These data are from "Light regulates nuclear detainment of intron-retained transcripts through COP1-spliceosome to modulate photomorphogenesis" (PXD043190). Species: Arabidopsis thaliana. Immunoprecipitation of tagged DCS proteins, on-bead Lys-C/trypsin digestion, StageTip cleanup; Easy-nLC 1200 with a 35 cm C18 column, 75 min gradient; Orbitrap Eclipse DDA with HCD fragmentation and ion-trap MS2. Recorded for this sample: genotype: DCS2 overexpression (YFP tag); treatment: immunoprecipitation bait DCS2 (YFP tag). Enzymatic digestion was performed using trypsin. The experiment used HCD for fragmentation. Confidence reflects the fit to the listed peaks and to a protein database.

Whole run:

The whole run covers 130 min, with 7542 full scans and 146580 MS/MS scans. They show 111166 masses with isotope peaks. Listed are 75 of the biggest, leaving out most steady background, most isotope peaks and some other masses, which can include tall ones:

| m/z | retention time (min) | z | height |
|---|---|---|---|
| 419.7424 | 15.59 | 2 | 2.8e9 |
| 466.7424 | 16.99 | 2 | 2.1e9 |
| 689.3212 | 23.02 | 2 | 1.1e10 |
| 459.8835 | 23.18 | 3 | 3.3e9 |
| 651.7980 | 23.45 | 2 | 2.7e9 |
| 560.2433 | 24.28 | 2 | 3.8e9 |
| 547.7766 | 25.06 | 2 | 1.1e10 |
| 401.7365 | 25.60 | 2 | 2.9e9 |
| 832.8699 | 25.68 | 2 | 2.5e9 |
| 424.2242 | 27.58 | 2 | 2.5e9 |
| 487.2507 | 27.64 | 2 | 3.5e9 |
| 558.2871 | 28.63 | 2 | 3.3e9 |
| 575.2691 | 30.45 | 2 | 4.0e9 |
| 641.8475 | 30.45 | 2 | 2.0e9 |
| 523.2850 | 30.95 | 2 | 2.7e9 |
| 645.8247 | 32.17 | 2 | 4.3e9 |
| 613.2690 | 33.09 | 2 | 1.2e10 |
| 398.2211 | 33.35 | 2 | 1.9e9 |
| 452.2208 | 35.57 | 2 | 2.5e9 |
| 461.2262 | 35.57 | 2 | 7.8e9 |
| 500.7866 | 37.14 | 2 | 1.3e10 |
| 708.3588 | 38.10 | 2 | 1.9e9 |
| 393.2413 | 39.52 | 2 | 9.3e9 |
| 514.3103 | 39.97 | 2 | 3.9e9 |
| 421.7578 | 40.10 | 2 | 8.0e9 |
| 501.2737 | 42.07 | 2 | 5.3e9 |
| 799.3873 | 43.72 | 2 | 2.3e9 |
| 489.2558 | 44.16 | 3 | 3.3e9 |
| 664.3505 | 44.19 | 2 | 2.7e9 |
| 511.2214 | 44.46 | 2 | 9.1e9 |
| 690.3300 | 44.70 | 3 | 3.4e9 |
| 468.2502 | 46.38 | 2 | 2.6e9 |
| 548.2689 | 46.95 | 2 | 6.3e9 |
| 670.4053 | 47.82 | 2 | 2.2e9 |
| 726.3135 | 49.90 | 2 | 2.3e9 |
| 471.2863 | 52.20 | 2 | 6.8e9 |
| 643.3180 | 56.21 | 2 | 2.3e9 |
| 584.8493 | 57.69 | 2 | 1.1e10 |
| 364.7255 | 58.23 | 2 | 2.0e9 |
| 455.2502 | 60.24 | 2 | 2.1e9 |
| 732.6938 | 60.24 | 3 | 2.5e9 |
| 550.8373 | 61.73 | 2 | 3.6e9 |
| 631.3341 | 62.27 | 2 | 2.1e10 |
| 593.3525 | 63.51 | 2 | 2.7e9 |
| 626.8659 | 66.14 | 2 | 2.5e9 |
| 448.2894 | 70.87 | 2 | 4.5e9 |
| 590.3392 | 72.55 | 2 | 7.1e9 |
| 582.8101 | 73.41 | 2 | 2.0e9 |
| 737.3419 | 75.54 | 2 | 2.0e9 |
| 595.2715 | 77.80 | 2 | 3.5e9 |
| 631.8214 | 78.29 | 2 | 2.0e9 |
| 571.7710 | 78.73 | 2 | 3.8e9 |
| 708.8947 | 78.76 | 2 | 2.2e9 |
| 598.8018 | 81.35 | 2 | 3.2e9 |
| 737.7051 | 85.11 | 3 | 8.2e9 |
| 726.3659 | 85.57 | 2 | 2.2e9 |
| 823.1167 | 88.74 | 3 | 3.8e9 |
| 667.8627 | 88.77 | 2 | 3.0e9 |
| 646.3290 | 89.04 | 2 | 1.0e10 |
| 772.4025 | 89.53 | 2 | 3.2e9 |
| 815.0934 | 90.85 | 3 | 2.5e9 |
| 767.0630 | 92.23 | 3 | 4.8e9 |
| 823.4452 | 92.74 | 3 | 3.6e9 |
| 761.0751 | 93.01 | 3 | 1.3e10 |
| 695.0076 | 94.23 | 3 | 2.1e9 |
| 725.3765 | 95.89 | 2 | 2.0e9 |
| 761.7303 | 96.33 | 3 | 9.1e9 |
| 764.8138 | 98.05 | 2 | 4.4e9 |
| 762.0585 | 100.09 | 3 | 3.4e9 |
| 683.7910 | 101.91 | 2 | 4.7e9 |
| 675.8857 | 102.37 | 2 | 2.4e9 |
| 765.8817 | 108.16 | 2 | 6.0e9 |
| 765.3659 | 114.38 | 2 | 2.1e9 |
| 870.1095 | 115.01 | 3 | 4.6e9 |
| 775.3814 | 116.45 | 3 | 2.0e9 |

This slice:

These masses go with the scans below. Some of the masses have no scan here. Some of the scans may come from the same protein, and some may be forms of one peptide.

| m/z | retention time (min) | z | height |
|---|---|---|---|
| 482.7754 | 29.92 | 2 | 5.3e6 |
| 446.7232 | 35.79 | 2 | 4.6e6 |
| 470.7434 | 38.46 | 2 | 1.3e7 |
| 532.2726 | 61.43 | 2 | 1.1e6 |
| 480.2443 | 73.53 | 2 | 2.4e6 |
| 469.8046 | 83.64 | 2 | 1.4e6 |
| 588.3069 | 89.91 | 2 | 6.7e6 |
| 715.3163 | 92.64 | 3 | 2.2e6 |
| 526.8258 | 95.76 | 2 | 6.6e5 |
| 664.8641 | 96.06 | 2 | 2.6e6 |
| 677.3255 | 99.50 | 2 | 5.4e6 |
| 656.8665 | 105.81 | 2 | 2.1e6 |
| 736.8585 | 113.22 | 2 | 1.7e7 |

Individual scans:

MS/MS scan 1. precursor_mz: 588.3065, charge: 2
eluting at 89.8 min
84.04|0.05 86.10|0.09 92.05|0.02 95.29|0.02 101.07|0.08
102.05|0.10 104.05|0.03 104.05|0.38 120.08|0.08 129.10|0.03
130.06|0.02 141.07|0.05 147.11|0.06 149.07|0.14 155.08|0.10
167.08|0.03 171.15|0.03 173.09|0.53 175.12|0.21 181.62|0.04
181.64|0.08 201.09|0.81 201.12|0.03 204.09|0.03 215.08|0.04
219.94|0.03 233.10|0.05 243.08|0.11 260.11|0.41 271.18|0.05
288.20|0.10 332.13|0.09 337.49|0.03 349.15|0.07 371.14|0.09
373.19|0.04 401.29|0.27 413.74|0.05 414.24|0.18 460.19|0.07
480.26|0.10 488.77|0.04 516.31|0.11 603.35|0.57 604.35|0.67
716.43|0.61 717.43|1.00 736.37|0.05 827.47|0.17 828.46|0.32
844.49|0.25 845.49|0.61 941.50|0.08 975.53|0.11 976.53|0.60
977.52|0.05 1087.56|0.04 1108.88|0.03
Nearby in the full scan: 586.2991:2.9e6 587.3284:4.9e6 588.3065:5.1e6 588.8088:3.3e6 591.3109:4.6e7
Annotated peaks: 175.12 y1 +R, 288.20 y2 +L, 401.29 y3 +L, 516.31 y4 +D, 603.35 y5 +S, 716.43 y6 +L, 844.49 y7 +Q, 975.53 y8 +M, 201.09 b2 +AE, 332.13 b3 +M, 460.19 b4 +Q, 271.18 y2-NH3, 827.47 y7-NH3, 413.74 y7-H2O^2, 173.09 a2, 260.11 internal-MQ, 373.19 internal-MQL, 84.04 imm E-H2O, 86.10 imm L/I, 101.07 imm Q, 102.05 imm E, 104.05 imm M
Hits:
1) AEMQLSDLLR (confidence 99%)

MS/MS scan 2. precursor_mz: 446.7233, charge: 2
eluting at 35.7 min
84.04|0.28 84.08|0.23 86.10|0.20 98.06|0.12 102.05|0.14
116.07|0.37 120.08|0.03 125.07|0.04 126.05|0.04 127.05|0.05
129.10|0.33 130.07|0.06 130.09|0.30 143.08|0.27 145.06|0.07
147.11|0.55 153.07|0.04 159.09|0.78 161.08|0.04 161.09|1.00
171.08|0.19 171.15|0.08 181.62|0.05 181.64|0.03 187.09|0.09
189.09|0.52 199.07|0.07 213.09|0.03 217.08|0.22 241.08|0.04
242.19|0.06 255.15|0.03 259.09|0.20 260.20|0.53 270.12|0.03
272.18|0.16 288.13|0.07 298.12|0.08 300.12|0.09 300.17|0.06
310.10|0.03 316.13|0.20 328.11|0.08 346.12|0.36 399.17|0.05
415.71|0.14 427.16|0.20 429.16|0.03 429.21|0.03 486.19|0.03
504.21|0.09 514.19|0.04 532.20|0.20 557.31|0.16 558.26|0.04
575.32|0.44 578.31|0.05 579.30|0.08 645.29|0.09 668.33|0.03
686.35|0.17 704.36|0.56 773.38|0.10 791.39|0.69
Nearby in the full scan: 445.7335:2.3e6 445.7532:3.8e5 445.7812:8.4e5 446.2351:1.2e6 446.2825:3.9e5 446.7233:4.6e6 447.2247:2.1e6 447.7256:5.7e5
Annotated peaks: 147.11 y1 +K, 260.20 y2 +L, 575.32 y4 +EW, 704.36 y5 +E, 791.39 y6 +S, 189.09 b2 +TS, 129.10 y1-H2O, 130.09 y1-NH3, 242.19 y2-H2O, 557.31 y4-H2O, 686.35 y5-H2O, 773.38 y6-H2O, 171.08 b2-H2O, 300.12 b3-H2O, 429.16 b4-H2O, 161.09 a2, 199.07 internal-SE-H2O, 217.08 internal-SE, 241.08 internal-EE-H2O, 259.09 internal-EE, 272.18 internal-WL-CO, 288.13 internal-EW-CO, 298.12 internal-EW-H2O, 300.17 internal-WL, 316.13 internal-EW, 328.11 internal-SEE-H2O, 346.12 internal-SEE, 429.21 internal-EWL, 532.20 internal-SEEW, 558.26 internal-EEWL, 84.04 imm E-H2O, 84.08 imm K-NH3, 86.10 imm L/I, 102.05 imm E, 159.09 imm W
Hits:
1) TSEEWLK (confidence 99%)

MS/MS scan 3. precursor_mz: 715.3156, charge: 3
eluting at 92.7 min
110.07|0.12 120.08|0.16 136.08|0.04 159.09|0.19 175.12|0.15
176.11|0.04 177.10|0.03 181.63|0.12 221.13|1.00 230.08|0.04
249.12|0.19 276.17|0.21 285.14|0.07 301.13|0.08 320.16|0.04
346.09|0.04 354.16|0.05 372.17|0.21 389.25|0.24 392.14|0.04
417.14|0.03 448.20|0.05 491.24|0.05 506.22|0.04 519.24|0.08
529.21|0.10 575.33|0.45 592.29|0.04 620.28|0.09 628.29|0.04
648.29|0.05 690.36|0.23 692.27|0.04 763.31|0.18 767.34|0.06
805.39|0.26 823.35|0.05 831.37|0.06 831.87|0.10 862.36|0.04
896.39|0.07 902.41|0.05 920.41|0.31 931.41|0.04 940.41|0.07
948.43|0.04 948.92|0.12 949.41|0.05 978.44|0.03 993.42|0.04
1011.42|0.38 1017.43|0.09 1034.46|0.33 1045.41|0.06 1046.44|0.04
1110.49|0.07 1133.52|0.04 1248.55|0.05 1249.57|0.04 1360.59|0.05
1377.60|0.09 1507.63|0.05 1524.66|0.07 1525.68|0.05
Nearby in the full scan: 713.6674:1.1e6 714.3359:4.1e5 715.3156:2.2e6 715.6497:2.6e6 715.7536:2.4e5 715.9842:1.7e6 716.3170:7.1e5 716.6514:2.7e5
Annotated peaks: 175.12 y1 +R, 276.17 y2 +T, 389.25 y3 +I, 575.33 y4 +W, 690.36 y5 +D, 805.39 y6 +D, 920.41 y7 +D, 1034.46 y8 +N, 1133.52 y9 +V, 1248.55 y10 +D, 1377.60 y11 +E, 1524.66 y12 +F, 831.37 y13^2 +H, 948.43 y15^2 +AY, 249.12 b2 +TF, 320.16 b3 +A, 620.28 b5 +YH, 767.34 b6 +F, 896.39 b7 +E, 1011.42 b8 +D, 506.22 b8^2, 1110.49 b9 +V, 902.41 y7-H2O, 1017.43 y8-NH3, 1360.59 y11-NH3, 1507.63 y12-NH3, 993.42 b8-H2O, 221.13 a2, 592.29 a5, 230.08 internal-ND, 285.14 internal-HF, 301.13 internal-YH, 372.17 internal-AYH, 392.14 internal-FED, 417.14 internal-DDW, 448.20 internal-YHF, 519.24 internal-FAYH, 529.21 internal-HFED, 110.07 imm H, 120.08 imm F, 136.08 imm Y, 159.09 imm W, 831.87 y13^2+i
Hits:
1) TFAYHFEDVNDDDWITR (confidence 99%)

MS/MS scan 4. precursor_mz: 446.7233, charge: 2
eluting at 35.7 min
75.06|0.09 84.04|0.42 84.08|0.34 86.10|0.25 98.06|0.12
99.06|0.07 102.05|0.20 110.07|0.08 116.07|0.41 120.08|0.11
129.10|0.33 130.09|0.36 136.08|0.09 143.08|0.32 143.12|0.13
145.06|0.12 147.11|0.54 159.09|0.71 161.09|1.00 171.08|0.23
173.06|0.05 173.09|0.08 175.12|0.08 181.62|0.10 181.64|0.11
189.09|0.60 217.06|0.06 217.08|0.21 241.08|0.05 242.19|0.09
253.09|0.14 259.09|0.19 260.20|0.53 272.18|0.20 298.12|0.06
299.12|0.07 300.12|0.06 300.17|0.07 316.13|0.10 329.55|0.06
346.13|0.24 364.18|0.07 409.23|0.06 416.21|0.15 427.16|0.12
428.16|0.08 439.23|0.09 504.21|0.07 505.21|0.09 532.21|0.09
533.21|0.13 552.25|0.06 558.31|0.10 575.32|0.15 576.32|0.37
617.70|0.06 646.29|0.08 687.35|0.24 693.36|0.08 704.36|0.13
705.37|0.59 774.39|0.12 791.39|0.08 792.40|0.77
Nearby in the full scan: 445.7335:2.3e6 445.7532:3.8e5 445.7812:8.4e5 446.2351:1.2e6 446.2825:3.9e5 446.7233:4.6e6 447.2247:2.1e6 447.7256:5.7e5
The same precursor as scan 2 and at about the same time. The peaks in common include that scan's b2, y1, y2, y4, y5 and y6.
Annotated peaks: 147.11 y1 +K, 260.20 y2 +L, 575.32 y4 +EW, 704.36 y5 +E, 791.39 y6 +S, 189.09 b2 +TS, 129.10 y1-H2O, 130.09 y1-NH3, 242.19 y2-H2O, 171.08 b2-H2O, 300.12 b3-H2O, 161.09 a2, 346.13 internal-SEE, 84.04 imm E-H2O, 84.08 imm K-NH3, 86.10 imm L/I, 102.05 imm E, 159.09 imm W
Hits:
1) TSEEWLK (confidence 98%)

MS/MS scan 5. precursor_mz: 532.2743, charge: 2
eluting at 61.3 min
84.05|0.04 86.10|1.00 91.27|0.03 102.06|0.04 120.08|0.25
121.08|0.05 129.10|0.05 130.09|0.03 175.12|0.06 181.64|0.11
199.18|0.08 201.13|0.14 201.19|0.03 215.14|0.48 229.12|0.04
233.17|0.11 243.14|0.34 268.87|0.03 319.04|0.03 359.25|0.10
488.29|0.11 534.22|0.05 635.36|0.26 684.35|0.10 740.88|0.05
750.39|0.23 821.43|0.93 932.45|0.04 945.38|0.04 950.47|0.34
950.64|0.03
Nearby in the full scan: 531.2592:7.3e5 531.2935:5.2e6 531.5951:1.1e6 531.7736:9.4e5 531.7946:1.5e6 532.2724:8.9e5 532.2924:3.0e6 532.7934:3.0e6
Annotated peaks: 175.12 y1 +R, 359.25 y3 +AI, 488.29 y4 +E, 635.36 y5 +F, 750.39 y6 +D, 821.43 y7 +A, 950.47 y8 +E, 243.14 b2 +IE, 932.45 y8-H2O, 215.14 a2, 84.05 imm E-H2O, 86.10 imm L/I, 102.06 imm E, 120.08 imm F
Hits:
1) IEADFEAIR (confidence 99%)

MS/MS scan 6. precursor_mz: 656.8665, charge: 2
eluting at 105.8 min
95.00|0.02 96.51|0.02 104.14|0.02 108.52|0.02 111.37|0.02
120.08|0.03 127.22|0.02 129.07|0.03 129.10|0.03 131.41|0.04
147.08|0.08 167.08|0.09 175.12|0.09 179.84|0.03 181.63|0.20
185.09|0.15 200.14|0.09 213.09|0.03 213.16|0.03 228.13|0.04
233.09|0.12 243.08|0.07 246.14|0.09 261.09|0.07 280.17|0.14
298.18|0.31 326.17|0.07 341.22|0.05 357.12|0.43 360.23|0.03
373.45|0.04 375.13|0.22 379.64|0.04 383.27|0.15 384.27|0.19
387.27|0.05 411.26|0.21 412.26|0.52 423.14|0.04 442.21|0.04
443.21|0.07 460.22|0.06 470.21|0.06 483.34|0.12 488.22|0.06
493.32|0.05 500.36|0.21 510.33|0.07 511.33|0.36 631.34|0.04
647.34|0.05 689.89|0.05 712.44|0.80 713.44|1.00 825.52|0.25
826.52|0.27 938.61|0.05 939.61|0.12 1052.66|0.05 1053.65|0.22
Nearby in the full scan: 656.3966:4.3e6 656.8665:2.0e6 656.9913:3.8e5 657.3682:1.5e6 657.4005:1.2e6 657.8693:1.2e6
Annotated peaks: 175.12 y1 +R, 387.27 y3 +VI, 500.36 y4 +I, 712.44 y6 +PD, 825.52 y7 +L, 938.61 y8 +L, 1052.66 y9 +N, 261.09 b2 +EM, 375.13 b3 +N, 488.22 b4 +L, 483.34 y4-NH3, 243.08 b2-H2O, 357.12 b3-H2O, 470.21 b4-H2O, 233.09 a2, 460.22 a4, 326.17 internal-LPD, 341.22 internal-NLL
Hits:
1) EMNLLPDIVIR (confidence 99%)

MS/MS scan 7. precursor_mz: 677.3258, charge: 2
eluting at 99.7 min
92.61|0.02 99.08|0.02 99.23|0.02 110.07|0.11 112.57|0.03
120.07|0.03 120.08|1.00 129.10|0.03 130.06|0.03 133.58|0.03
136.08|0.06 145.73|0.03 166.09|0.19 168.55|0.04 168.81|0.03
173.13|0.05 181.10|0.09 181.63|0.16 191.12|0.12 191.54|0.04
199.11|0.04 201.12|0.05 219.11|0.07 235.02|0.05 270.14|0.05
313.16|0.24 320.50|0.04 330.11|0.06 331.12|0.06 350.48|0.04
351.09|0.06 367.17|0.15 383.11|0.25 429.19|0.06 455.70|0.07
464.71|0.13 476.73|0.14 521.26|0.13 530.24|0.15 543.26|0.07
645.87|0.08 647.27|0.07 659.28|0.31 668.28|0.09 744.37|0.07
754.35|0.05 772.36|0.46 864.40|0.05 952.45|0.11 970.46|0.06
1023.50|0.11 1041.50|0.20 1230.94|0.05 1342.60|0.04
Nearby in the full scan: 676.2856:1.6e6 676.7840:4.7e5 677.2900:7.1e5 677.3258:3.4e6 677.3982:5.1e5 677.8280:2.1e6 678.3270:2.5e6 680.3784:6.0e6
Annotated peaks: 166.09 y1 +F, 313.16 y2 +F, 367.17 b3 +TQH, 530.24 b4 +Y, 659.28 b5 +E, 772.36 b6 +L, 970.46 b8 +PT, 1041.50 b9 +A, 521.26 b9^2, 754.35 b6-H2O, 952.45 b8-H2O, 476.73 b8-H2O^2, 1023.50 b9-H2O, 744.37 a6, 181.10 internal-PT-H2O, 191.12 internal-AF-CO, 199.11 internal-PT, 219.11 internal-AF, 270.14 internal-PTA, 429.19 internal-QHY, 543.26 internal-HYEL, 110.07 imm H, 120.08 imm F, 136.08 imm Y
Hits:
1) TQHYELPTAFF (confidence 99%)

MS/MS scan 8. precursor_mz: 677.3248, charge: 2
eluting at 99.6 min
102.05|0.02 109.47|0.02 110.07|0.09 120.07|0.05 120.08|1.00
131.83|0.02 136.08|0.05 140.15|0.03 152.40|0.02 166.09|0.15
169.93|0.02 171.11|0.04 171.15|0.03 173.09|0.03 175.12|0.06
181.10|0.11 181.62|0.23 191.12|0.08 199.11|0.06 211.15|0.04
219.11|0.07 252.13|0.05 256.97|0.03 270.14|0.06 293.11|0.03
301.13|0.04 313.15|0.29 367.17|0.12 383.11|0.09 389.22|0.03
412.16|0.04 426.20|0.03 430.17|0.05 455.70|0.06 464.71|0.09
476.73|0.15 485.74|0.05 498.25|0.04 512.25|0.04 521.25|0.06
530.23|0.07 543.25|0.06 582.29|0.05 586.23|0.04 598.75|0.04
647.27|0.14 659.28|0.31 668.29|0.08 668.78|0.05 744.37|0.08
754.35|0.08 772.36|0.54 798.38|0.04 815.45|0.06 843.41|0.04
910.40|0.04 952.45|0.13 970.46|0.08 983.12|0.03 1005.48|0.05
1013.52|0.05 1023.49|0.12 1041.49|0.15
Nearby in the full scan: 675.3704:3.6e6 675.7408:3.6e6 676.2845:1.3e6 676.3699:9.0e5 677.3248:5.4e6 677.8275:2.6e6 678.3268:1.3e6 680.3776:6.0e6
Same precursor as scan 7 and at about the same time. Shared peaks include scan 7's b4, b5, b6, b8, b9, b9^2, y1 and y2.
Annotated peaks: 166.09 y1 +F, 313.15 y2 +F, 582.29 y5 +PTA, 367.17 b3 +TQH, 530.23 b4 +Y, 659.28 b5 +E, 772.36 b6 +L, 970.46 b8 +PT, 485.74 b8^2, 1041.49 b9 +A, 521.25 b9^2, 754.35 b6-H2O, 952.45 b8-H2O, 476.73 b8-H2O^2, 1023.49 b9-H2O, 512.25 b9-H2O^2, 744.37 a6, 171.11 internal-PT-CO, 173.09 internal-TA, 181.10 internal-PT-H2O, 191.12 internal-AF-CO, 199.11 internal-PT, 211.15 internal-LP, 219.11 internal-AF, 252.13 internal-PTA-H2O, 270.14 internal-PTA, 293.11 internal-YE, 301.13 internal-HY, 412.16 internal-HYE-H2O, 430.17 internal-HYE, 543.25 internal-HYEL, 102.05 imm E, 110.07 imm H, 120.08 imm F, 136.08 imm Y
Hits:
1) TQHYELPTAFF (confidence 99%)

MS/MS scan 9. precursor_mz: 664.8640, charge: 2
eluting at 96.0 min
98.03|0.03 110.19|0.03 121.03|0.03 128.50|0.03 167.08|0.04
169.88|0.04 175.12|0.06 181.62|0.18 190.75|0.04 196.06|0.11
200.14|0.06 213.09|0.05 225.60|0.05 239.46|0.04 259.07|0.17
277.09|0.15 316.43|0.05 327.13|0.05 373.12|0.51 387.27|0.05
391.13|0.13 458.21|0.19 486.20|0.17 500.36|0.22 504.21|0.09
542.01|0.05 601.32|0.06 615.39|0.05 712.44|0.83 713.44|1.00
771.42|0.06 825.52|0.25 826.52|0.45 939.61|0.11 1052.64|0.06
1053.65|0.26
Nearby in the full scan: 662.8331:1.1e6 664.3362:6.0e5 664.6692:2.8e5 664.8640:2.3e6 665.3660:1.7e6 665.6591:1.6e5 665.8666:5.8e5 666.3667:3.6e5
Compared with scan 6, this peptide measures about 16.00 Da heavier. Recurring here: scan 6's y1, y3, y4, y6 and y7. Shifted by that mass: scan 6's b2 to 277.09, b3 to 391.13, b4 to 504.21.
Annotated peaks: 175.12 y1 +R, 387.27 y3 +VI, 500.36 y4 +I, 615.39 y5 +D, 712.44 y6 +P, 825.52 y7 +L, 277.09 b2 +EM(+15.99), 391.13 b3 +N, 504.21 b4 +L, 213.09 b2-CH4SO, 259.07 b2-H2O, 373.12 b3-H2O, 486.20 b4-H2O
Hits:
1) EM(+15.99)NLLPDIVIR (confidence 99%)

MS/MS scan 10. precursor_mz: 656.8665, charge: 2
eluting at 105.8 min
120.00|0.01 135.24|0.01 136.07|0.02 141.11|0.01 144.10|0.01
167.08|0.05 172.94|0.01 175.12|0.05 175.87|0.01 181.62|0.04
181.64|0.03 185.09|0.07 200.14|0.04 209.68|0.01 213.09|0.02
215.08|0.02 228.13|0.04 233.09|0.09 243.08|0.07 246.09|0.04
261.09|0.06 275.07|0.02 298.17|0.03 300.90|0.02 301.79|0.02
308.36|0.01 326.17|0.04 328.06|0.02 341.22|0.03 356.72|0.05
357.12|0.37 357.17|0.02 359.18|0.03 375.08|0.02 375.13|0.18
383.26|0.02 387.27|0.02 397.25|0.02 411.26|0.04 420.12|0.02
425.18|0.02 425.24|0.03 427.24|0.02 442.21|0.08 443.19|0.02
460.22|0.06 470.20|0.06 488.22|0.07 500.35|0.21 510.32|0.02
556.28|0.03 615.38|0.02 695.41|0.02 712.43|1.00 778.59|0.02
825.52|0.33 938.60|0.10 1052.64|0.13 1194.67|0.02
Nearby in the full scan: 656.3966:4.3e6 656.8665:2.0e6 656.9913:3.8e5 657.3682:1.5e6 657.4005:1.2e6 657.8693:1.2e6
Same precursor as scan 6 and at about the same time. Recurring here: that scan's b4, y1, y3, y4, y6, y7, y8 and y9.
Annotated peaks: 175.12 y1 +R, 387.27 y3 +VI, 500.35 y4 +I, 615.38 y5 +D, 712.43 y6 +P, 356.72 y6^2, 825.52 y7 +L, 938.60 y8 +L, 1052.64 y9 +N, 261.09 b2 +EM, 375.13 b3 +N, 488.22 b4 +L, 695.41 y6-NH3, 243.08 b2-H2O, 357.12 b3-H2O, 470.20 b4-H2O, 233.09 a2, 460.22 a4, 185.09 internal-PD-CO, 200.14 internal-NL-CO, 213.09 internal-PD, 228.13 internal-NL, 246.09 internal-MN, 326.17 internal-LPD, 341.22 internal-NLL, 359.18 internal-MNL
Hits:
1) EMNLLPDIVIR (confidence 99%)

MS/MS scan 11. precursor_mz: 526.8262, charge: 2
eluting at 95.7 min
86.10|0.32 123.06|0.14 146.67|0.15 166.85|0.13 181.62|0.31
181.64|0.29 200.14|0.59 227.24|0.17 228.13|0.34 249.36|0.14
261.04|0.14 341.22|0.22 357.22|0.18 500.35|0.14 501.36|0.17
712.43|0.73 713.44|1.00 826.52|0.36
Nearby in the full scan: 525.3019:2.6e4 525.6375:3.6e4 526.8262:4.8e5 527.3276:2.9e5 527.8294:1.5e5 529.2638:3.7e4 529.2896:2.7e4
Annotated peaks: 500.35 y4, 712.43 y6 +PD, 228.13 b2 +NL, 341.22 b3 +L, 200.14 a2, 86.10 imm L/I
Hits:
1) NLLPDIVIR (confidence 45%)
2) NLLPDLVIR (confidence 45%)
I/L variants: identical fragment masses.

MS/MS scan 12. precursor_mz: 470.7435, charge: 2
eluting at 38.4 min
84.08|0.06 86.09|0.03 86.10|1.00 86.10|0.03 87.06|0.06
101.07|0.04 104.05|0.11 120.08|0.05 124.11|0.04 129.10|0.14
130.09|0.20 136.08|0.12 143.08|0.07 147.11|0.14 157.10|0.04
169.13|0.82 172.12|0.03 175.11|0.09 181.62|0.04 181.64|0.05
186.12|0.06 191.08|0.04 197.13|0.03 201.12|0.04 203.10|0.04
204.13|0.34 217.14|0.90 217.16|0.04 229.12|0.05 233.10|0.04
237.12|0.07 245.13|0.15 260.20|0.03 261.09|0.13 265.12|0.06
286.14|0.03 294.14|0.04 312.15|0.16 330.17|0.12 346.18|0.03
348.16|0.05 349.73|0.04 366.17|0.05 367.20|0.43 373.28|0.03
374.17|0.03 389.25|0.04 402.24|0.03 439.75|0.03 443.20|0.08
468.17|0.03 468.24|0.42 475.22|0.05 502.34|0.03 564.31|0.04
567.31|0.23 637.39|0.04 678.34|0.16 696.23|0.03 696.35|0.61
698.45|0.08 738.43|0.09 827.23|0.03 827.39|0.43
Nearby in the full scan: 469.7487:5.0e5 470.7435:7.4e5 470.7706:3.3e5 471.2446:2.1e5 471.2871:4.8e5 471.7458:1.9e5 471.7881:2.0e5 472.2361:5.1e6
Annotated peaks: 147.11 y1 +K, 204.13 y2 +G, 367.20 y3 +Y, 468.24 y4 +T, 567.31 y5 +V, 696.35 y6 +E, 827.39 y7 +M, 245.13 b2 +IM, 374.17 b3 +E, 129.10 y1-H2O, 130.09 y1-NH3, 186.12 y2-H2O, 678.34 y6-H2O, 217.14 a2, 346.18 a3, 201.12 internal-VT, 229.12 internal-EV, 233.10 internal-ME-CO, 237.12 internal-TY-CO, 261.09 internal-ME, 265.12 internal-TY, 312.15 internal-EVT-H2O, 330.17 internal-EVT, 84.08 imm K-NH3, 86.10 imm L/I, 104.05 imm M, 136.08 imm Y
Hits:
1) IMEVTYGK (confidence 99%)

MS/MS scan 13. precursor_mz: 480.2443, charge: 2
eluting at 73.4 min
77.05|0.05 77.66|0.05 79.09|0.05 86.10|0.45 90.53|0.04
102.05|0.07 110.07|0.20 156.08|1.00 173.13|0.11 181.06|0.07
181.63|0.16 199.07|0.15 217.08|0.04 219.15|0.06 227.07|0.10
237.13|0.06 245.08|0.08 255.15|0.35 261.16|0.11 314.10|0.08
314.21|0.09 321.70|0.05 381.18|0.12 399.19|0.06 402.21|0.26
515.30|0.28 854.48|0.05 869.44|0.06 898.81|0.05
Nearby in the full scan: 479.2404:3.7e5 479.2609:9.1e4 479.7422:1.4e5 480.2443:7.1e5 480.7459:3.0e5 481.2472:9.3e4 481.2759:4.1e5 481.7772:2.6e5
Annotated peaks: 156.08 y1 +H, 255.15 y2 +V, 402.21 y3 +F, 515.30 y4 +L, 245.08 b2 +ED, 237.13 y2-H2O, 227.07 b2-H2O, 314.10 b3-H2O, 102.05 a1, 217.08 a2, 261.16 internal-LF, 314.21 internal-SLL, 86.10 imm L/I, 110.07 imm H
Hits:
1) EDSLLFVH (confidence 99%)

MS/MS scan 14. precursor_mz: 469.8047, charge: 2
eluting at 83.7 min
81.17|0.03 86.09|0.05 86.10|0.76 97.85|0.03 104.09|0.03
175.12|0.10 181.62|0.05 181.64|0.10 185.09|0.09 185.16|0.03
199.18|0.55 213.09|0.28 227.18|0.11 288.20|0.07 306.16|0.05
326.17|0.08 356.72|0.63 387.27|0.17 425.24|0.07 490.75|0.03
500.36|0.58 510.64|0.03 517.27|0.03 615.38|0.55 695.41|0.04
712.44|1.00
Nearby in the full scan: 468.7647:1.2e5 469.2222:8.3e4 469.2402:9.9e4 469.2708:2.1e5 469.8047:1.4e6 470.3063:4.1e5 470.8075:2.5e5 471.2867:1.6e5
Annotated peaks: 175.12 y1 +R, 288.20 y2 +I, 387.27 y3 +V, 500.36 y4 +I, 615.38 y5 +D, 712.44 y6 +P, 356.72 y6^2, 227.18 b2 +LL, 695.41 y6-NH3, 199.18 a2, 185.09 internal-PD-CO, 213.09 internal-PD, 326.17 internal-LPD, 425.24 internal-PDIV, 86.10 imm L/I
Hits:
1) LLPDIVIR (confidence 50%)
2) LLPDLVIR (confidence 50%)
I/L variants: identical fragment masses.

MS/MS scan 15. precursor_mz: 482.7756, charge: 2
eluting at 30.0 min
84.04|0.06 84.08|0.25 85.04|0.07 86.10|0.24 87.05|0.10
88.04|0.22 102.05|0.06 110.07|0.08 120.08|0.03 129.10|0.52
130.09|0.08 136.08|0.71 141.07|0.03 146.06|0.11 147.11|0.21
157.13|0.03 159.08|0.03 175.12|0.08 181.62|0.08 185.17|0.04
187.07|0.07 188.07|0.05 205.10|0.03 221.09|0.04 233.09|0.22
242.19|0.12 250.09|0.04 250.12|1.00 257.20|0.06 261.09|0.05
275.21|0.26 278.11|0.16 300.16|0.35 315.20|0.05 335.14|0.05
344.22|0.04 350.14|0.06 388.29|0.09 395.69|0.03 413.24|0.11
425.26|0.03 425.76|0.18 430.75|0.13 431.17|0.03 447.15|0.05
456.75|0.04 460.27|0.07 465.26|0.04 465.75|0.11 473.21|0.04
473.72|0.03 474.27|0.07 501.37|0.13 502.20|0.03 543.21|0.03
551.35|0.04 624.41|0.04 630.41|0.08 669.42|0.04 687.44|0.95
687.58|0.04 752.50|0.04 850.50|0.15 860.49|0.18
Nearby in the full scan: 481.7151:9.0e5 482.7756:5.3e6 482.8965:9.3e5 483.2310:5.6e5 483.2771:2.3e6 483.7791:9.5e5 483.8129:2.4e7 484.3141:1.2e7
Annotated peaks: 147.11 y1 +K, 275.21 y2 +K, 388.29 y3 +L, 501.37 y4 +L, 630.41 y5 +E, 687.44 y6 +G, 344.22 y6^2, 850.50 y7 +Y, 425.76 y7^2, 278.11 b2 +NY, 335.14 b3 +G, 129.10 y1-H2O, 130.09 y1-NH3, 257.20 y2-H2O, 669.42 y6-H2O, 261.09 b2-NH3, 447.15 b4-NH3, 87.05 a1, 250.12 a2, 474.27 parent-NH3^2, 159.08 internal-GE-CO, 187.07 internal-GE, 221.09 internal-YG, 242.19 internal-LK, 300.16 internal-GEL, 350.14 internal-YGE, 413.24 internal-GELL, 84.04 imm E-H2O, 84.08 imm K-NH3, 86.10 imm L/I, 102.05 imm E, 136.08 imm Y
Hits:
1) NYGELLKK (confidence 99%)

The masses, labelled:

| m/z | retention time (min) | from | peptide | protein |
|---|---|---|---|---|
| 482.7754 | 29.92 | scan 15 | NYGELLKK | Uncharacterized protein (A0A654FV30) |
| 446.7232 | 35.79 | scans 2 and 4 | TSEEWLK | Uncharacterized protein (A0A654FV30) |
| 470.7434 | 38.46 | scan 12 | IMEVTYGK | Uncharacterized protein (A0A654FV30) |
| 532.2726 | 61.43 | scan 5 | IEADFEAIR | SWI3D |
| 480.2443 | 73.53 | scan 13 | EDSLLFVH | Uncharacterized protein (A0A654FV30) |
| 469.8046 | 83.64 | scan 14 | LLPDIVIR (I or L uncertain) | Uncharacterized protein (A0A654FV30) |
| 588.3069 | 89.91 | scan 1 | AEMQLSDLLR | Uncharacterized protein (A0A654FV30) |
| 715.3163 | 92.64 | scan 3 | TFAYHFEDVNDDDWITR | Uncharacterized protein (A0A654FV30) |
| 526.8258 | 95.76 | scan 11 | NLLPDIVIR (I or L uncertain) | Uncharacterized protein (A0A654FV30) |
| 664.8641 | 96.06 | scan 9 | EM(+15.99)NLLPDIVIR | Uncharacterized protein (A0A654FV30) |
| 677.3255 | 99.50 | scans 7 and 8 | TQHYELPTAFF | Uncharacterized protein (A0A654FV30) |
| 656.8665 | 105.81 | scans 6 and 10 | EMNLLPDIVIR | Uncharacterized protein (A0A654FV30) |
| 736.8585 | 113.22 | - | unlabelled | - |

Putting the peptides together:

- Scans 1, 2, 3, 4, 6, 7, 8, 9, 10, 11, 12, 13, 14 and 15: 10 peptides of Uncharacterized protein (At4g33110, A0A654FV30). These scans cover residues 21-31, 50-59, 78-88, 211-218, 225-232, 238-254, 291-297 and 309-316 of its 355 residues.